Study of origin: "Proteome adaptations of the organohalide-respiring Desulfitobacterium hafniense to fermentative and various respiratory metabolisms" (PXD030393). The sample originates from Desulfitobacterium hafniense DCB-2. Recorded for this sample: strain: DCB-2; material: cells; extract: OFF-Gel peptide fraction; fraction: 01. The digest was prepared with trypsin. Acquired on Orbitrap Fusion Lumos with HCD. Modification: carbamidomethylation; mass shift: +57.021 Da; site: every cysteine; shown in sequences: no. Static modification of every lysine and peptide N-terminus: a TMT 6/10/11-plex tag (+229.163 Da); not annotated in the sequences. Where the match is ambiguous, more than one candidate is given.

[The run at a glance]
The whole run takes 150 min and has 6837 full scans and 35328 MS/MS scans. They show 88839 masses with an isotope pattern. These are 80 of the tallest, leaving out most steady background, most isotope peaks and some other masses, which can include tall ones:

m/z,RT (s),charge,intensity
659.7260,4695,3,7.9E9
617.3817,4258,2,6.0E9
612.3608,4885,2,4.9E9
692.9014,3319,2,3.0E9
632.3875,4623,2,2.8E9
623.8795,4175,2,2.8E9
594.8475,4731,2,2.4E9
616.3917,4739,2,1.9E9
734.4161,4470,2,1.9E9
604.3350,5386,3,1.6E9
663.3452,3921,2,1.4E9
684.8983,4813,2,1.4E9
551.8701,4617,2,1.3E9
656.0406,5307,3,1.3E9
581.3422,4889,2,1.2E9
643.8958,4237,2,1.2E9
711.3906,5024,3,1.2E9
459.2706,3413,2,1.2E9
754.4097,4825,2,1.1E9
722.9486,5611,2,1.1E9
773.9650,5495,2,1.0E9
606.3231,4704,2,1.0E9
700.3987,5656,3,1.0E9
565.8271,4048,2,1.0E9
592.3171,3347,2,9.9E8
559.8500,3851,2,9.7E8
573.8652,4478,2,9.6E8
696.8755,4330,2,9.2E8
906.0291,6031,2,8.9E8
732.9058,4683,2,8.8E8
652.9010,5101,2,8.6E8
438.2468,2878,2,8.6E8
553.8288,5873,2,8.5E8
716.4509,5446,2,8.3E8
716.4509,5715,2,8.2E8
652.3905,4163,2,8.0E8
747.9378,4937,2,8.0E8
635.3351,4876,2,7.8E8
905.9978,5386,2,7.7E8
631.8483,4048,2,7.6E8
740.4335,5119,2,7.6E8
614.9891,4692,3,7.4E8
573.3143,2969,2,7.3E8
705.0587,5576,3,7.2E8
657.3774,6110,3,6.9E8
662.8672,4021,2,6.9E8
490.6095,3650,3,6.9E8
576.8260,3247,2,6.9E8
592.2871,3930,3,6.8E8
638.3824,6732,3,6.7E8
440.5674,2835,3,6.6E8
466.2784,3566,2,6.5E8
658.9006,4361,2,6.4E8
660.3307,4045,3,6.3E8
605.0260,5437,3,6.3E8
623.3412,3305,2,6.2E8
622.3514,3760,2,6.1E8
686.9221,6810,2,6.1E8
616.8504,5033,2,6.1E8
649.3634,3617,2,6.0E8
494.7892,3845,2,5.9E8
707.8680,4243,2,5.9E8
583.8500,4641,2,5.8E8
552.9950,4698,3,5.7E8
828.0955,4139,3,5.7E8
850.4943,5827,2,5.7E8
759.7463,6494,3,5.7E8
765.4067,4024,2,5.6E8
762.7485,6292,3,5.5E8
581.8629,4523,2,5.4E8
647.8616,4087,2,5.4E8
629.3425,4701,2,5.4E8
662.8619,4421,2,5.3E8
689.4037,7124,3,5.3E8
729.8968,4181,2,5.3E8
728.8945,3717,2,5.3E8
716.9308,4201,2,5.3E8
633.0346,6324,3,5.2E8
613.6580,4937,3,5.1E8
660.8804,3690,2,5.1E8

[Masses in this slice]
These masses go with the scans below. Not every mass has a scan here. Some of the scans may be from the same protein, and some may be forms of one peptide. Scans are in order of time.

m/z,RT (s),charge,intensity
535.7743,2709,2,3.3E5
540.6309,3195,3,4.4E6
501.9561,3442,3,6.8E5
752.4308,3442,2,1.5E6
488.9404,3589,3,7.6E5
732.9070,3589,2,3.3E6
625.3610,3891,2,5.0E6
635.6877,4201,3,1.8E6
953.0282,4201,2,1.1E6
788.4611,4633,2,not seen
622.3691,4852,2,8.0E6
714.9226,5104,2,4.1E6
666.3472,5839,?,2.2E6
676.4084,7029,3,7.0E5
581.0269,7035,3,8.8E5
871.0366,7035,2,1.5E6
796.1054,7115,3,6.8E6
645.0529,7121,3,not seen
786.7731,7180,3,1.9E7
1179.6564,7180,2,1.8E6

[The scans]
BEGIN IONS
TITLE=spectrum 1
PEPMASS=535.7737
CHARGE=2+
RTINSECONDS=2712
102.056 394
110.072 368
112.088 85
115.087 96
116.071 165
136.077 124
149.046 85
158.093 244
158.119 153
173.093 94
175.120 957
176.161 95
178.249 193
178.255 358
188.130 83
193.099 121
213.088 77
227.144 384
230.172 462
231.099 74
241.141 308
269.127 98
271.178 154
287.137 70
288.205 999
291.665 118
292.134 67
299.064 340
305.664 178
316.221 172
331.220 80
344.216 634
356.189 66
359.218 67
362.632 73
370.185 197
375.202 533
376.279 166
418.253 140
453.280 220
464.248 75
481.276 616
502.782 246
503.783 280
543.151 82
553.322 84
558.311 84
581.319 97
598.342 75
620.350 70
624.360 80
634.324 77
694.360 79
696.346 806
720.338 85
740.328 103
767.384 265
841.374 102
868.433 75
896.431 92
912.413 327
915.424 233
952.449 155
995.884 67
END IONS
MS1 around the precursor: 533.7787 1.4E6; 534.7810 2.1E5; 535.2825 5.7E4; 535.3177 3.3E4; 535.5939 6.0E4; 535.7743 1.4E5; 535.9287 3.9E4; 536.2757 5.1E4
Candidates, best first:
1. TSYDAER 95%
Protein: Chromosome segregation ATPase-like protein (Dhaf_2035, B8FRF7)
Ion assignments:
175.120: y1+
375.202: y3+
740.328: y6+
331.220: b1+
418.253: b2+
581.319: b3+
696.346: b4+
767.384: b5+
896.431: b6+
158.093: y1-NH3+
287.137: y2-NH3+
553.322: a3+
868.433: a6+
102.056: imm(E)
112.088: imm(R-NH3)
136.077: imm(Y)
230.172: cleaved tag

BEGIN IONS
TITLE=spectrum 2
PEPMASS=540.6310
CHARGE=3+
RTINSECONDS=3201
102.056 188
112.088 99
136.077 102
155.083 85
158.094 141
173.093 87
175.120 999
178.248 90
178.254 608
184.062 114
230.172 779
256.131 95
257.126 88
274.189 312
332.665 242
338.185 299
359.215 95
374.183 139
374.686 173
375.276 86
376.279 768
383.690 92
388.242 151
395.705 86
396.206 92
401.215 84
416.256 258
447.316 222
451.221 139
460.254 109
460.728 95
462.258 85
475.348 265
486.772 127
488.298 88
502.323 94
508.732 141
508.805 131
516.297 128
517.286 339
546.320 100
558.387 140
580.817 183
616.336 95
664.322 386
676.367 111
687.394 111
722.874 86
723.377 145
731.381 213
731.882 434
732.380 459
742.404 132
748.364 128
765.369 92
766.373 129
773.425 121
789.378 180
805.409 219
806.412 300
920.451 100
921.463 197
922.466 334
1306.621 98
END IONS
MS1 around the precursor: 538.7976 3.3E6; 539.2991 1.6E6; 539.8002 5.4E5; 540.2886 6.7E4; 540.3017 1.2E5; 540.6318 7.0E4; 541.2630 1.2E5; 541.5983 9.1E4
Candidates, best first:
1. EKDAEEAVDR 80%
2. other 20%
Protein: Chromosome segregation ATPase-like protein (Dhaf_2035, B8FRF7), if the peptide is right
Ion assignments:
175.120: y1+
460.254: y4+
789.378: y7+
359.215: b1+
416.256: b3++
516.297: b5++
580.817: b6++
616.336: b7++
158.094: y1-NH3+
102.056: imm(E)
112.088: imm(R-NH3)
230.172: cleaved tag

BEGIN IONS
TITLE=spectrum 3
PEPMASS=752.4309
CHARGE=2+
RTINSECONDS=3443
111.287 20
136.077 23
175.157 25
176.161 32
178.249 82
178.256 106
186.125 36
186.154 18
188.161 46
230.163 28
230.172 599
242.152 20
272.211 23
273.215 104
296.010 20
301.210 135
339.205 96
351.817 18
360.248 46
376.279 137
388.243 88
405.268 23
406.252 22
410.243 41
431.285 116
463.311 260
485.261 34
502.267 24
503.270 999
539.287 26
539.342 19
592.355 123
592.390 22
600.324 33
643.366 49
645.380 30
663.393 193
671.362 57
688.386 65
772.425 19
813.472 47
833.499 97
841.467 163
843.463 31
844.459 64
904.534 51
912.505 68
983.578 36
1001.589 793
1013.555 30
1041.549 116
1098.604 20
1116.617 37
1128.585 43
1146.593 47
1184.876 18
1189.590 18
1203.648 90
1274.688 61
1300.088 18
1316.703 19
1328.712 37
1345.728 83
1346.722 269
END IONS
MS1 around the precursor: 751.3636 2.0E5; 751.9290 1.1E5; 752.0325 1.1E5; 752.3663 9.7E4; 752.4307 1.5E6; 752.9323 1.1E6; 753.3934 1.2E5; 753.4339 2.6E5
Candidates, best first:
1. ADTQVPAESK 95%
Protein: Putative cell wall binding repeat 2-containing protein (Dhaf_1321, B8G259)
Ion assignments:
376.279: y1+
463.311: y2+
592.355: y3+
663.393: y4+
1203.648: y9+
301.210: b1+
841.467: b6+
912.505: b7+
1041.549: b8+
1128.585: b9+
645.380: y4-H2O+
273.215: a1+
388.243: a2+
813.472: a6+
1013.555: a8+
230.172: cleaved tag

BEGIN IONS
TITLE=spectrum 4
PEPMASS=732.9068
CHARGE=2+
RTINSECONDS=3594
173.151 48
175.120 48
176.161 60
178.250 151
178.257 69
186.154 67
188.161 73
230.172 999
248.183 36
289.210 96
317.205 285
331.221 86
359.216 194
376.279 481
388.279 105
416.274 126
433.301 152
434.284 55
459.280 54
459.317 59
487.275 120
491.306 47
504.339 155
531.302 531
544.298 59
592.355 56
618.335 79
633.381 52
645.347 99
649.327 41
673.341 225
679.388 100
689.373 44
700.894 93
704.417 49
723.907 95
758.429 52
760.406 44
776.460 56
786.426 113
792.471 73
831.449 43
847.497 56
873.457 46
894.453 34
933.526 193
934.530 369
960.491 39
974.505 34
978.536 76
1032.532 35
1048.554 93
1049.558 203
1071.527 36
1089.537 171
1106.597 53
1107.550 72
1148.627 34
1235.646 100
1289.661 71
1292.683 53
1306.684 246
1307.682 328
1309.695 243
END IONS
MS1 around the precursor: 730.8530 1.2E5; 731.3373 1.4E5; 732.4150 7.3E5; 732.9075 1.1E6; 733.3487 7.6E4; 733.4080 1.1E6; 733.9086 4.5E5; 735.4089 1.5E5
Candidates, best first:
1. EQGELSTDK 99%
Protein: Chromosome segregation ATPase-like protein (Dhaf_2035, B8FRF7)
Ion assignments:
376.279: y1+
491.306: y2+
592.355: y3+
679.388: y4+
792.471: y5+
978.536: y7+
1106.597: y8+
359.216: b1+
487.275: b2+
544.298: b3+
673.341: b4+
786.426: b5+
873.457: b6+
974.505: b7+
1089.537: b8+
1071.527: b8-H2O+
331.221: a1+
459.280: a2+
645.347: a4+
758.429: a5+
723.907: p-H2O++
230.172: cleaved tag

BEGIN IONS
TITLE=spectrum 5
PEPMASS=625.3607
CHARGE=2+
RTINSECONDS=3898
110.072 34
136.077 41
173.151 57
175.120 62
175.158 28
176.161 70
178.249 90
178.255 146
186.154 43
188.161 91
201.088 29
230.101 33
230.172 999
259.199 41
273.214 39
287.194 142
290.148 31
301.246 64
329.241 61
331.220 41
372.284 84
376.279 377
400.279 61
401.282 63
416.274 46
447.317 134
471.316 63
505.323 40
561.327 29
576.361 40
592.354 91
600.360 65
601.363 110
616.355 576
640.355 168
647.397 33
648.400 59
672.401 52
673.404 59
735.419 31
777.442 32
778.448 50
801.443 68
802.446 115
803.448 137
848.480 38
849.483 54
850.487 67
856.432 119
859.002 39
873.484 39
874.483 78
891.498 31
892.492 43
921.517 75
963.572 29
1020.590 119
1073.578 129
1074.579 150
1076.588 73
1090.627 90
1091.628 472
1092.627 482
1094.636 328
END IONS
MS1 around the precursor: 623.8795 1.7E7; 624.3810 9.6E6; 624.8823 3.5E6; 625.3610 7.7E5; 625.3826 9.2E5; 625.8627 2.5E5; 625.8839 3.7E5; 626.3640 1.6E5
Candidates, best first:
1. GLDTEEK 75%
2. other 25%
Protein: Chromosome segregation ATPase-like protein (Dhaf_2035, B8FRF7), if the peptide is right
Ion assignments:
376.279: y1+
505.323: y2+
735.419: y4+
287.194: b1+
400.279: b2+
616.355: b4+
856.432: b6-H2O+
259.199: a1+
372.284: a2+
230.172: cleaved tag
Looks chimeric with: GLAEAEAK, 2+, precursor 623.88. Ions: y2+ 447.317, b3+ 471.316, y3+ 576.361, b4+ 600.360, y4+ 647.397

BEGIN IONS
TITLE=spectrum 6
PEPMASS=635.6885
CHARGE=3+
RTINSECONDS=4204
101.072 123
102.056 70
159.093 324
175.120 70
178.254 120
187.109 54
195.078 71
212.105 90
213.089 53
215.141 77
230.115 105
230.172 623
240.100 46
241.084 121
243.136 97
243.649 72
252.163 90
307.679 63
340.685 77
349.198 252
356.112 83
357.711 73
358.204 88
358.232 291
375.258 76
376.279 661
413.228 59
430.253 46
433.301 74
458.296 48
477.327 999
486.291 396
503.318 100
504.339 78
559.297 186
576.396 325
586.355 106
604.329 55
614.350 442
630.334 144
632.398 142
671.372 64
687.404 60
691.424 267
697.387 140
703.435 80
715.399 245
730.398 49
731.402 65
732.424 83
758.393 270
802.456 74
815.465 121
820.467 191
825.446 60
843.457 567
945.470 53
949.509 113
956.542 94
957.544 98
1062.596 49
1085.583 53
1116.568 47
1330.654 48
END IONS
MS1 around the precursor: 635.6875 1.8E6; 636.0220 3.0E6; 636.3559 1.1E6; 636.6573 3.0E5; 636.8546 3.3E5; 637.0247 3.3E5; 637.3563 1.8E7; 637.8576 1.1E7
Candidates, best first:
1. QQQTQLEEDVTK 99%
Protein: Chromosome segregation ATPase-like protein (Dhaf_2035, B8FRF7)
Ion assignments:
376.279: y1+
477.327: y2+
576.396: y3+
691.424: y4+
820.467: y5+
949.509: y6+
1062.596: y7+
358.232: b1+
486.291: b2+
614.350: b3+
715.399: b4+
843.457: b5+
956.542: b6+
1085.583: b7+
802.456: y5-H2O+
697.387: b4-H2O+
825.446: b5-H2O+
458.296: a2+
586.355: a3+
687.404: a4+
815.465: a5+
212.105: int(QT-H2O)
215.141: int(LE-CO)
230.115: int(QT)
243.136: int(LE)
101.072: imm(Q)
102.056: imm(E)
230.172: cleaved tag
957.544: b6+ isotope

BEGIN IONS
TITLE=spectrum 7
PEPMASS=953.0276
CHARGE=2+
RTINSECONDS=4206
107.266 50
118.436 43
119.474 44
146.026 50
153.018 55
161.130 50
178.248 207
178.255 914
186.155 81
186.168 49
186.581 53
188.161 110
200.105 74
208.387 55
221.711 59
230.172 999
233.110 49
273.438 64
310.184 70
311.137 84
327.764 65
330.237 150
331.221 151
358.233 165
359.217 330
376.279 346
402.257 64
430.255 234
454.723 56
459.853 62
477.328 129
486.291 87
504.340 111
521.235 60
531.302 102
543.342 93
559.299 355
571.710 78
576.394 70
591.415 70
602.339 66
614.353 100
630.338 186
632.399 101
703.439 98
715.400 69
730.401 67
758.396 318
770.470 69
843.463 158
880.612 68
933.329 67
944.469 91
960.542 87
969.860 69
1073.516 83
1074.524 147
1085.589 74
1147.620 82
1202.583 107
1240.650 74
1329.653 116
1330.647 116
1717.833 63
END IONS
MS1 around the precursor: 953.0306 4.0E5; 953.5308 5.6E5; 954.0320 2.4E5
Same neutral mass as scan 6, in a different charge state and at about the same time. Shared peaks include that scan's b2+, b3+, b4+, b5+, b7+, y1+, y2+ and y3+.
Candidates, best first:
1. QQQTQLEEDVTK 99%
Protein: Chromosome segregation ATPase-like protein (Dhaf_2035, B8FRF7)
Ion assignments:
376.279: y1+
477.328: y2+
576.394: y3+
358.233: b1+
486.291: b2+
614.353: b3+
715.400: b4+
843.463: b5+
1085.589: b7+
1329.653: b9+
330.237: a1+
230.172: cleaved tag
1330.647: b9+ isotope

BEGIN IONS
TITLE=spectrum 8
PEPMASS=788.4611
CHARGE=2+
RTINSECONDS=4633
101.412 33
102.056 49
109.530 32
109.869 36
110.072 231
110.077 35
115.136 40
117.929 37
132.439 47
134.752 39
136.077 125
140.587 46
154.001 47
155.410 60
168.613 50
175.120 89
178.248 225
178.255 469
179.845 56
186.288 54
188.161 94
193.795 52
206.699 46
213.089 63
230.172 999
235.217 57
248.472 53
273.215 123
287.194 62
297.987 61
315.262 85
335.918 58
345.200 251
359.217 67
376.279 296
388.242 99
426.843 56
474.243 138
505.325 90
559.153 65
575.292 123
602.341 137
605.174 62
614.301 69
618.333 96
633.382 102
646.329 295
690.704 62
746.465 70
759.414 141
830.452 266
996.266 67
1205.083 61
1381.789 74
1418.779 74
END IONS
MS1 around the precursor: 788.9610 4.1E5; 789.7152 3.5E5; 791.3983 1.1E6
Candidates, best first:
1. DETALAIQEK 99%
Protein: Chromosome segregation ATPase-like protein (Dhaf_2035, B8FRF7)
Ion assignments:
376.279: y1+
505.325: y2+
633.382: y3+
746.465: y4+
345.200: b1+
474.243: b2+
575.292: b3+
646.329: b4+
759.414: b5+
830.452: b6+
618.333: a4+
102.056: imm(E)
230.172: cleaved tag

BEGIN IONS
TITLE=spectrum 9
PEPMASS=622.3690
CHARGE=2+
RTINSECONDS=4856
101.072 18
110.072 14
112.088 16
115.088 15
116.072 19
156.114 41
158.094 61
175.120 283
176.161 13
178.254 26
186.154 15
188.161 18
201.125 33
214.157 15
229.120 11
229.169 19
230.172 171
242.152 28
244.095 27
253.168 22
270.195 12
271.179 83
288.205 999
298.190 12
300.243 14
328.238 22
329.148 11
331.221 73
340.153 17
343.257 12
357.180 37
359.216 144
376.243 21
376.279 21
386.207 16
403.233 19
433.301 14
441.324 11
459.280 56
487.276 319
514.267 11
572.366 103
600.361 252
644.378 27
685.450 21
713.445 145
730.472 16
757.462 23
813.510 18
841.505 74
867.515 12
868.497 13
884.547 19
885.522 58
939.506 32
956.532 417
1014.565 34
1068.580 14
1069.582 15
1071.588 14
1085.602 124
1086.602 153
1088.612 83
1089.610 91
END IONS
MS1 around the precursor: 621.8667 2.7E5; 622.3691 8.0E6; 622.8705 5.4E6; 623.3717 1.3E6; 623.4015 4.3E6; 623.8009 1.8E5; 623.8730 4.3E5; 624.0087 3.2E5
Candidates, best first:
1. EQILQDIR 99%
Protein: Capsule synthesis protein CapA domain-containing protein (Dhaf_0820, B8FWZ7)
Ion assignments:
175.120: y1+
288.205: y2+
403.233: y3+
644.378: y5+
757.462: y6+
885.522: y7+
359.216: b1+
487.276: b2+
600.361: b3+
713.445: b4+
841.505: b5+
956.532: b6+
158.094: y1-NH3+
270.195: y2-H2O+
271.179: y2-NH3+
386.207: y3-NH3+
514.267: y4-NH3+
867.515: y7-H2O+
868.497: y7-NH3+
939.506: b6-NH3+
331.221: a1+
459.280: a2+
572.366: a3+
685.450: a4+
813.510: a5+
201.125: int(DI-CO)
214.157: int(QI-CO)
229.120: int(DI)
242.152: int(QI)
244.095: int(QD)
357.180: int(LQD)
101.072: imm(Q)
112.088: imm(R-NH3)
230.172: cleaved tag

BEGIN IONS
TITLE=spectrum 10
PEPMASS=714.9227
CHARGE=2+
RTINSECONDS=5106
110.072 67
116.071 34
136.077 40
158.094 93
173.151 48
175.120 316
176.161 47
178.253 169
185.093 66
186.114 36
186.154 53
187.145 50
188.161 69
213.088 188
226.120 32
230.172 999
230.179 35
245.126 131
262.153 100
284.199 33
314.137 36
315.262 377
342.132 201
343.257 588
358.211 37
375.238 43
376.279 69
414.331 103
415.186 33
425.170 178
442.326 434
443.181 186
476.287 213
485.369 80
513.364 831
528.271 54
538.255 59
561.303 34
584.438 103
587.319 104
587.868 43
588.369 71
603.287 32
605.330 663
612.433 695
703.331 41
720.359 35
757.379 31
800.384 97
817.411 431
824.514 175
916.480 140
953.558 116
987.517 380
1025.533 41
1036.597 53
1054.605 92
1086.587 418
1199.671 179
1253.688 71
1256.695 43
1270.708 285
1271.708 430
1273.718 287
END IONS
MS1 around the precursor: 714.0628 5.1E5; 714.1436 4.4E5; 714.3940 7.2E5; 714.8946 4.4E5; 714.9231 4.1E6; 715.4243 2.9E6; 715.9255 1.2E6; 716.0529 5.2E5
Candidates, best first:
1. LVAVPDETISR 99%
Protein: Chromosome segregation ATPase-like protein (Dhaf_2035, B8FRF7)
Ion assignments:
175.120: y1+
262.153: y2+
375.238: y3+
476.287: y4+
605.330: y5+
720.359: y6+
817.411: y7+
916.480: y8+
987.517: y9+
1086.587: y10+
343.257: b1+
442.326: b2+
513.364: b3+
612.433: b4+
824.514: b6+
953.558: b7+
1054.605: b8+
158.094: y1-NH3+
245.126: y2-NH3+
358.211: y3-NH3+
587.319: y5-H2O+
703.331: y6-NH3+
800.384: y7-NH3+
1036.597: b8-H2O+
315.262: a1+
414.331: a2+
485.369: a3+
584.438: a4+
185.093: int(PD-CO)
213.088: int(PD)
342.132: int(PDE)
443.181: int(PDET)
230.172: cleaved tag

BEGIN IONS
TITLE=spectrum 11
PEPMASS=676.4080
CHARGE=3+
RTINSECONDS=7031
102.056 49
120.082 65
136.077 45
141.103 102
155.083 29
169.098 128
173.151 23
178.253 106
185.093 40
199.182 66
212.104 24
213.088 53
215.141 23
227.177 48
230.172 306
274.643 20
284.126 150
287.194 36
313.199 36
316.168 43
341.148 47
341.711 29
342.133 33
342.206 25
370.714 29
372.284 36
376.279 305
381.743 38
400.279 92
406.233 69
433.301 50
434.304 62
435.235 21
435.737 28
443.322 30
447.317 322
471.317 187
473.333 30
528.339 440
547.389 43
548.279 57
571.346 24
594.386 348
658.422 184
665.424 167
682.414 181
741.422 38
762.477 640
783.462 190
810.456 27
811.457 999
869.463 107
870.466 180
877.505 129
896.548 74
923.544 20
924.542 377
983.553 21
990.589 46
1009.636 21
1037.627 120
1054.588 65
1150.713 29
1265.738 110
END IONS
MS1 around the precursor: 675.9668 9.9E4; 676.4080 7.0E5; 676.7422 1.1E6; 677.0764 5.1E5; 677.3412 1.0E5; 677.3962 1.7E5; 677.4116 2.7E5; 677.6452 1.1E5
Candidates, best first:
1. GLAGPGEILLDPAFAK 99%
Protein: ABC3 transporter permease C-terminal domain-containing protein (Dhaf_1694, B8FPS6)
Ion assignments:
376.279: y1+
447.317: y2+
594.386: y3+
665.424: y4+
762.477: y5+
381.743: y5++
877.505: y6+
990.589: y7+
287.194: b1+
400.279: b2+
471.317: b3+
528.339: b4+
682.414: b6+
811.457: b7+
924.542: b8+
1037.627: b9+
1150.713: b10+
1265.738: b11+
372.284: a2+
443.322: a3+
783.462: a7+
896.548: a8+
1009.636: a9+
141.103: int(PA-CO)
155.083: int(GP)
169.098: int(PA)
185.093: int(DP-CO)
199.182: int(IL-CO)
212.104: int(GPG)
213.088: int(DP)
227.177: int(IL)
284.126: int(PGE)
316.168: int(PAF)
341.148: int(GPGE)
342.206: int(LLD)
102.056: imm(E)
120.082: imm(F)
230.172: cleaved tag

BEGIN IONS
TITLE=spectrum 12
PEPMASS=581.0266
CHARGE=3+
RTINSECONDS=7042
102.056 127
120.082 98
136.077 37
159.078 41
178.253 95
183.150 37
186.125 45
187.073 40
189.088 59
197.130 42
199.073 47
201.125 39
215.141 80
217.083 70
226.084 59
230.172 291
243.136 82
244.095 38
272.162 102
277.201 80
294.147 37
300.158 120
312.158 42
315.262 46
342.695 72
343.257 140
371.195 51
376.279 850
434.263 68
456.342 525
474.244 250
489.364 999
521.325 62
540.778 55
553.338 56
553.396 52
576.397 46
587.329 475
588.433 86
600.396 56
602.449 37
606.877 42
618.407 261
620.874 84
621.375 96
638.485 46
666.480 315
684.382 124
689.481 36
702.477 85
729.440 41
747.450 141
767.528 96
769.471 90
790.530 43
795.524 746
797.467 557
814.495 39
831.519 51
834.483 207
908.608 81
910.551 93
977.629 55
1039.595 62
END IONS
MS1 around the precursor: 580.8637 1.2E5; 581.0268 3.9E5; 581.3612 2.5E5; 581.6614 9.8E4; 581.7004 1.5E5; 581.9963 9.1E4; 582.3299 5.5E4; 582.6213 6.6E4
Candidates, best first:
1. EDLPLLENVLK 99%
Protein: Capsule synthesis protein CapA domain-containing protein (Dhaf_0820, B8FWZ7)
Ion assignments:
376.279: y1+
489.364: y2+
588.433: y3+
702.477: y4+
831.519: y5+
474.244: b2+
587.329: b3+
684.382: b4+
797.467: b5+
910.551: b6+
1039.595: b7+
814.495: y5-NH3+
769.471: a5+
215.141: int(LE-CO)
226.084: int(EN-H2O)
243.136: int(LE)
244.095: int(EN)
102.056: imm(E)
230.172: cleaved tag
Looks chimeric with: ILPIEISEELK, 3+, precursor 581.37. Ions: b2+ 456.342, b3+ 553.396, y3+ 618.407, b4+ 666.480, y4+ 747.450, b5+ 795.524, y5+ 834.483, b6+ 908.608

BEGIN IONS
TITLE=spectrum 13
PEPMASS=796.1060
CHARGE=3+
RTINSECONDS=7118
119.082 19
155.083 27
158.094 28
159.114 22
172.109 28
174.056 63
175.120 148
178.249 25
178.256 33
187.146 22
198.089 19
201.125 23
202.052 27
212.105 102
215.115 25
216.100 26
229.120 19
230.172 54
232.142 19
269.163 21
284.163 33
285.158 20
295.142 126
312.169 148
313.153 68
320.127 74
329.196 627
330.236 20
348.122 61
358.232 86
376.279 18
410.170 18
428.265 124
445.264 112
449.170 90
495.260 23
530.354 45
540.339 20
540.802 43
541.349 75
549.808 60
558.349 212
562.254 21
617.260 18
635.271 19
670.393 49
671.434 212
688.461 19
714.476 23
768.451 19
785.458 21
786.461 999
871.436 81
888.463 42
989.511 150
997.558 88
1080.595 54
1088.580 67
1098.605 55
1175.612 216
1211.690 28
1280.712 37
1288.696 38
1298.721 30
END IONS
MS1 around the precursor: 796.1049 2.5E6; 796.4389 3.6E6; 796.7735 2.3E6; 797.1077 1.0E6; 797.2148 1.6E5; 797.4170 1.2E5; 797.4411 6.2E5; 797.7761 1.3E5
Candidates, best first:
1. QSLLDPNTLSVTW[Dioxidation]ELVPGR 90%
Protein: Methylenetetrahydrofolate reductase (Dhaf_0077, B8FY41)
Ion assignments:
175.120: y1+
232.142: y2+
329.196: y3+
428.265: y4+
541.349: y5+
670.393: y6+
888.463: y7+
989.511: y8+
495.260: y8++
1088.580: y9+
1175.612: y10+
1288.696: y11+
358.232: b1+
445.264: b2+
558.349: b3+
671.434: b4+
786.461: b5+
997.558: b7+
1098.605: b8+
1211.690: b9+
1298.721: b10+
158.094: y1-NH3+
215.115: y2-NH3+
312.169: y3-NH3+
871.436: y7-NH3+
540.339: b3-H2O+
768.451: b5-H2O+
1080.595: b8-H2O+
1280.712: b10-H2O+
330.236: a1+
530.354: a3+
155.083: int(PG)
198.089: int(NT-H2O)
201.125: int(SL)
212.105: int(PN)
216.100: int(NT)
229.120: int(LD)
295.142: int(PNT-H2O)
313.153: int(PNT)
320.127: int(TW[Dioxidation])
348.122: int(W[Dioxidation]E)
449.170: int(TW[Dioxidation]E)
562.254: int(TW[Dioxidation]EL)
230.172: cleaved tag

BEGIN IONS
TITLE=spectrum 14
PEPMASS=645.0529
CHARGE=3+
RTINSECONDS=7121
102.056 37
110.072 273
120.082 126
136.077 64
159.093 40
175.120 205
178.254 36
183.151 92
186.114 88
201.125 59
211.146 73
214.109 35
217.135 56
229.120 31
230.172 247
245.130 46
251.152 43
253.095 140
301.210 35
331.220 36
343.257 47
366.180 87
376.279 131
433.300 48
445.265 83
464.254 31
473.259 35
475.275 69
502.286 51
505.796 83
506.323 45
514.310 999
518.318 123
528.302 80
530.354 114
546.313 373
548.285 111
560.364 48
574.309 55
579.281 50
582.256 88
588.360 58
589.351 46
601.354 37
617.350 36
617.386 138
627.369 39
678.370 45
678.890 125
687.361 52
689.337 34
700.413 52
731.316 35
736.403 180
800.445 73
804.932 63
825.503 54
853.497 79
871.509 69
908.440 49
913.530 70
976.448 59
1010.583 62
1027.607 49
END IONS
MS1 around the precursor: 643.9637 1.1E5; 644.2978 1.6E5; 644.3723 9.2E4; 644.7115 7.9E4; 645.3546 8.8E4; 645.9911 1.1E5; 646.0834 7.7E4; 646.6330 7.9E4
Candidates, best first: no reliable match

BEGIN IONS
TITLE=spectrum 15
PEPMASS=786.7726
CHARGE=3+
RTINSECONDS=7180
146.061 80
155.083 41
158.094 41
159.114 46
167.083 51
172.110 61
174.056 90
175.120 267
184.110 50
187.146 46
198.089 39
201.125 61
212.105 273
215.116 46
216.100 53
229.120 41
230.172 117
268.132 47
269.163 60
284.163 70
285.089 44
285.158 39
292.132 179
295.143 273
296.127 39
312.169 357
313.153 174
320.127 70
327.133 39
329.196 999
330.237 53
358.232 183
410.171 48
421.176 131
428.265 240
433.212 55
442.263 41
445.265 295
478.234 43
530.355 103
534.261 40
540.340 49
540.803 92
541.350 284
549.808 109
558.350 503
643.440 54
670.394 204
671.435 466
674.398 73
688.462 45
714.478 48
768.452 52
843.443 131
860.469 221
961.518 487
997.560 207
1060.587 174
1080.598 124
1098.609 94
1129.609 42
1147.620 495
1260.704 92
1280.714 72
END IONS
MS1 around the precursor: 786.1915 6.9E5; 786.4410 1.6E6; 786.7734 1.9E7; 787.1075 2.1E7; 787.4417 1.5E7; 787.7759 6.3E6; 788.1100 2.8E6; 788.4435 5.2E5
Relative to scan 13, this peptide measures about 28.00 Da lighter. The peaks in common include that scan's b4+, b7+, b8+, y1+, y3+, y4+, y5+ and y6+. Shifted by that mass: scan 13's y7+ to 860.469, y8+ to 961.518, y9+ to 1060.587, y10+ to 1147.620, y11+ to 1260.704.
Candidates, best first:
1. QSLLDPNTLSVTW[Trp->Kynurenin]ELVPGR 90%
Protein: Methylenetetrahydrofolate reductase (Dhaf_0077, B8FY41)
Ion assignments:
175.120: y1+
329.196: y3+
428.265: y4+
541.350: y5+
670.394: y6+
860.469: y7+
961.518: y8+
1060.587: y9+
1147.620: y10+
1260.704: y11+
358.232: b1+
445.265: b2+
558.350: b3+
671.435: b4+
997.560: b7+
1098.609: b8+
158.094: y1-NH3+
215.116: y2-NH3+
312.169: y3-NH3+
843.443: y7-NH3+
1129.609: y10-H2O+
540.340: b3-H2O+
768.452: b5-H2O+
1080.598: b8-H2O+
1280.714: b10-H2O+
330.237: a1+
530.355: a3+
643.440: a4+
155.083: int(PG)
184.110: int(PN-CO)
198.089: int(NT-H2O)
201.125: int(SL)
212.105: int(PN)
216.100: int(NT)
229.120: int(LD)
292.132: int(TW[Trp->Kynurenin])
295.143: int(PNT-H2O)
313.153: int(PNT)
320.127: int(W[Trp->Kynurenin]E)
327.133: int(DPN)
421.176: int(TW[Trp->Kynurenin]E)
433.212: int(W[Trp->Kynurenin]EL)
478.234: int(SVTW[Trp->Kynurenin])
534.261: int(TW[Trp->Kynurenin]EL)
230.172: cleaved tag

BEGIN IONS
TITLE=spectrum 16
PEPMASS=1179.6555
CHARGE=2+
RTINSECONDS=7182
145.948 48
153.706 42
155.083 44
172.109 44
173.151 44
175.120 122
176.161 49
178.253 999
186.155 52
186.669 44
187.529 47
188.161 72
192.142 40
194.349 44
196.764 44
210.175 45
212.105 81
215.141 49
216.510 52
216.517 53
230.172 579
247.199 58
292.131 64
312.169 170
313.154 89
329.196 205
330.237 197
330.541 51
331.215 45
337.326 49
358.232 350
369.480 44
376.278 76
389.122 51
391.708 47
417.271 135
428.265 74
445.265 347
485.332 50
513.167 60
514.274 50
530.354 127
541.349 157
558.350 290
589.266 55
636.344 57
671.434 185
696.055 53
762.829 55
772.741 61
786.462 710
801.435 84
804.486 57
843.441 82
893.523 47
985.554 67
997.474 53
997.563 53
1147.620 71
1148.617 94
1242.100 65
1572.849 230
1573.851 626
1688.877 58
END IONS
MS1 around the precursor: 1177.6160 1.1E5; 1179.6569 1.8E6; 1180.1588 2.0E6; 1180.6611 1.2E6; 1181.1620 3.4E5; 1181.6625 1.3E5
The same neutral mass as scan 15, in a different charge state and at about the same time. The peaks in common include scan 15's b3+, b4+, b7+, y1+, y3+, y4+, y5+ and y10+.
Candidates, best first:
1. QSLLDPNTLSVTW[Trp->Kynurenin]ELVPGR 85%
2. other 15%
Protein: Methylenetetrahydrofolate reductase (Dhaf_0077, B8FY41)
Ion assignments:
175.120: y1+
329.196: y3+
428.265: y4+
541.349: y5+
1147.620: y10+
1572.849: y14+
358.232: b1+
445.265: b2+
558.350: b3+
671.434: b4+
786.462: b5+
997.563: b7+
312.169: y3-NH3+
843.441: y7-NH3+
330.237: a1+
417.271: a2+
530.354: a3+
155.083: int(PG)
212.105: int(PN)
215.141: int(TL)
292.131: int(TW[Trp->Kynurenin])
313.154: int(PNT)
230.172: cleaved tag
1148.617: y10+ isotope

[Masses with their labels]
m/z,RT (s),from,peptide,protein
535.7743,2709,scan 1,TSYDAER,Chromosome segregation ATPase-like protein (B8FRF7)
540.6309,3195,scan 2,EKDAEEAVDR (uncertain),"Chromosome segregation ATPase-like protein (B8FRF7), if the peptide is right"
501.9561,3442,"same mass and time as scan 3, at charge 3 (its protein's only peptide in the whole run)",ADTQVPAESK,Putative cell wall binding repeat 2-containing protein (B8G259) (rests on one peptide)
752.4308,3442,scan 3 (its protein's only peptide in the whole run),ADTQVPAESK,Putative cell wall binding repeat 2-containing protein (B8G259) (rests on one peptide)
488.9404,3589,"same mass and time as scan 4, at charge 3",EQGELSTDK,Chromosome segregation ATPase-like protein (B8FRF7)
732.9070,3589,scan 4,EQGELSTDK,Chromosome segregation ATPase-like protein (B8FRF7)
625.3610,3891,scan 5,GLDTEEK (uncertain),"Chromosome segregation ATPase-like protein (B8FRF7), if the peptide is right"
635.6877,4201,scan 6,QQQTQLEEDVTK,Chromosome segregation ATPase-like protein (B8FRF7)
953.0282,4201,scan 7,QQQTQLEEDVTK,Chromosome segregation ATPase-like protein (B8FRF7)
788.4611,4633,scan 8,DETALAIQEK,Chromosome segregation ATPase-like protein (B8FRF7)
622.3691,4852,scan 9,EQILQDIR,Capsule synthesis protein CapA domain-containing protein (B8FWZ7)
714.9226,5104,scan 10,LVAVPDETISR,Chromosome segregation ATPase-like protein (B8FRF7)
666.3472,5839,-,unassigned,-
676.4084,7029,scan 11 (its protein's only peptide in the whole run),GLAGPGEILLDPAFAK,ABC3 transporter permease C-terminal domain-containing protein (B8FPS6) (rests on one peptide)
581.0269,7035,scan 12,EDLPLLENVLK,Capsule synthesis protein CapA domain-containing protein (B8FWZ7)
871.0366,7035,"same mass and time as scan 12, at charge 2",EDLPLLENVLK,Capsule synthesis protein CapA domain-containing protein (B8FWZ7)
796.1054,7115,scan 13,QSLLDPNTLSVTW[Dioxidation]ELVPGR,Methylenetetrahydrofolate reductase (B8FY41)
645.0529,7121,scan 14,unassigned,-
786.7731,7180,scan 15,QSLLDPNTLSVTW[Trp->Kynurenin]ELVPGR,Methylenetetrahydrofolate reductase (B8FY41)
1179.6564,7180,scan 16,QSLLDPNTLSVTW[Trp->Kynurenin]ELVPGR,Methylenetetrahydrofolate reductase (B8FY41)

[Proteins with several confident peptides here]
- Scans 1, 4, 6, 7, 8 and 10: 5 peptides of Chromosome segregation ATPase-like protein (Dhaf_2035, B8FRF7). These scans cover residues 343-354, 676-686, 1028-1034, 1094-1103 and 1158-1166 of its 1370 residues. Scans 2 and 5 may belong here too.
- Scans 9 and 12: 2 peptides of Capsule synthesis protein CapA domain-containing protein (Dhaf_0820, B8FWZ7). These scans cover residues 226-233 and 398-408 of its 429 residues.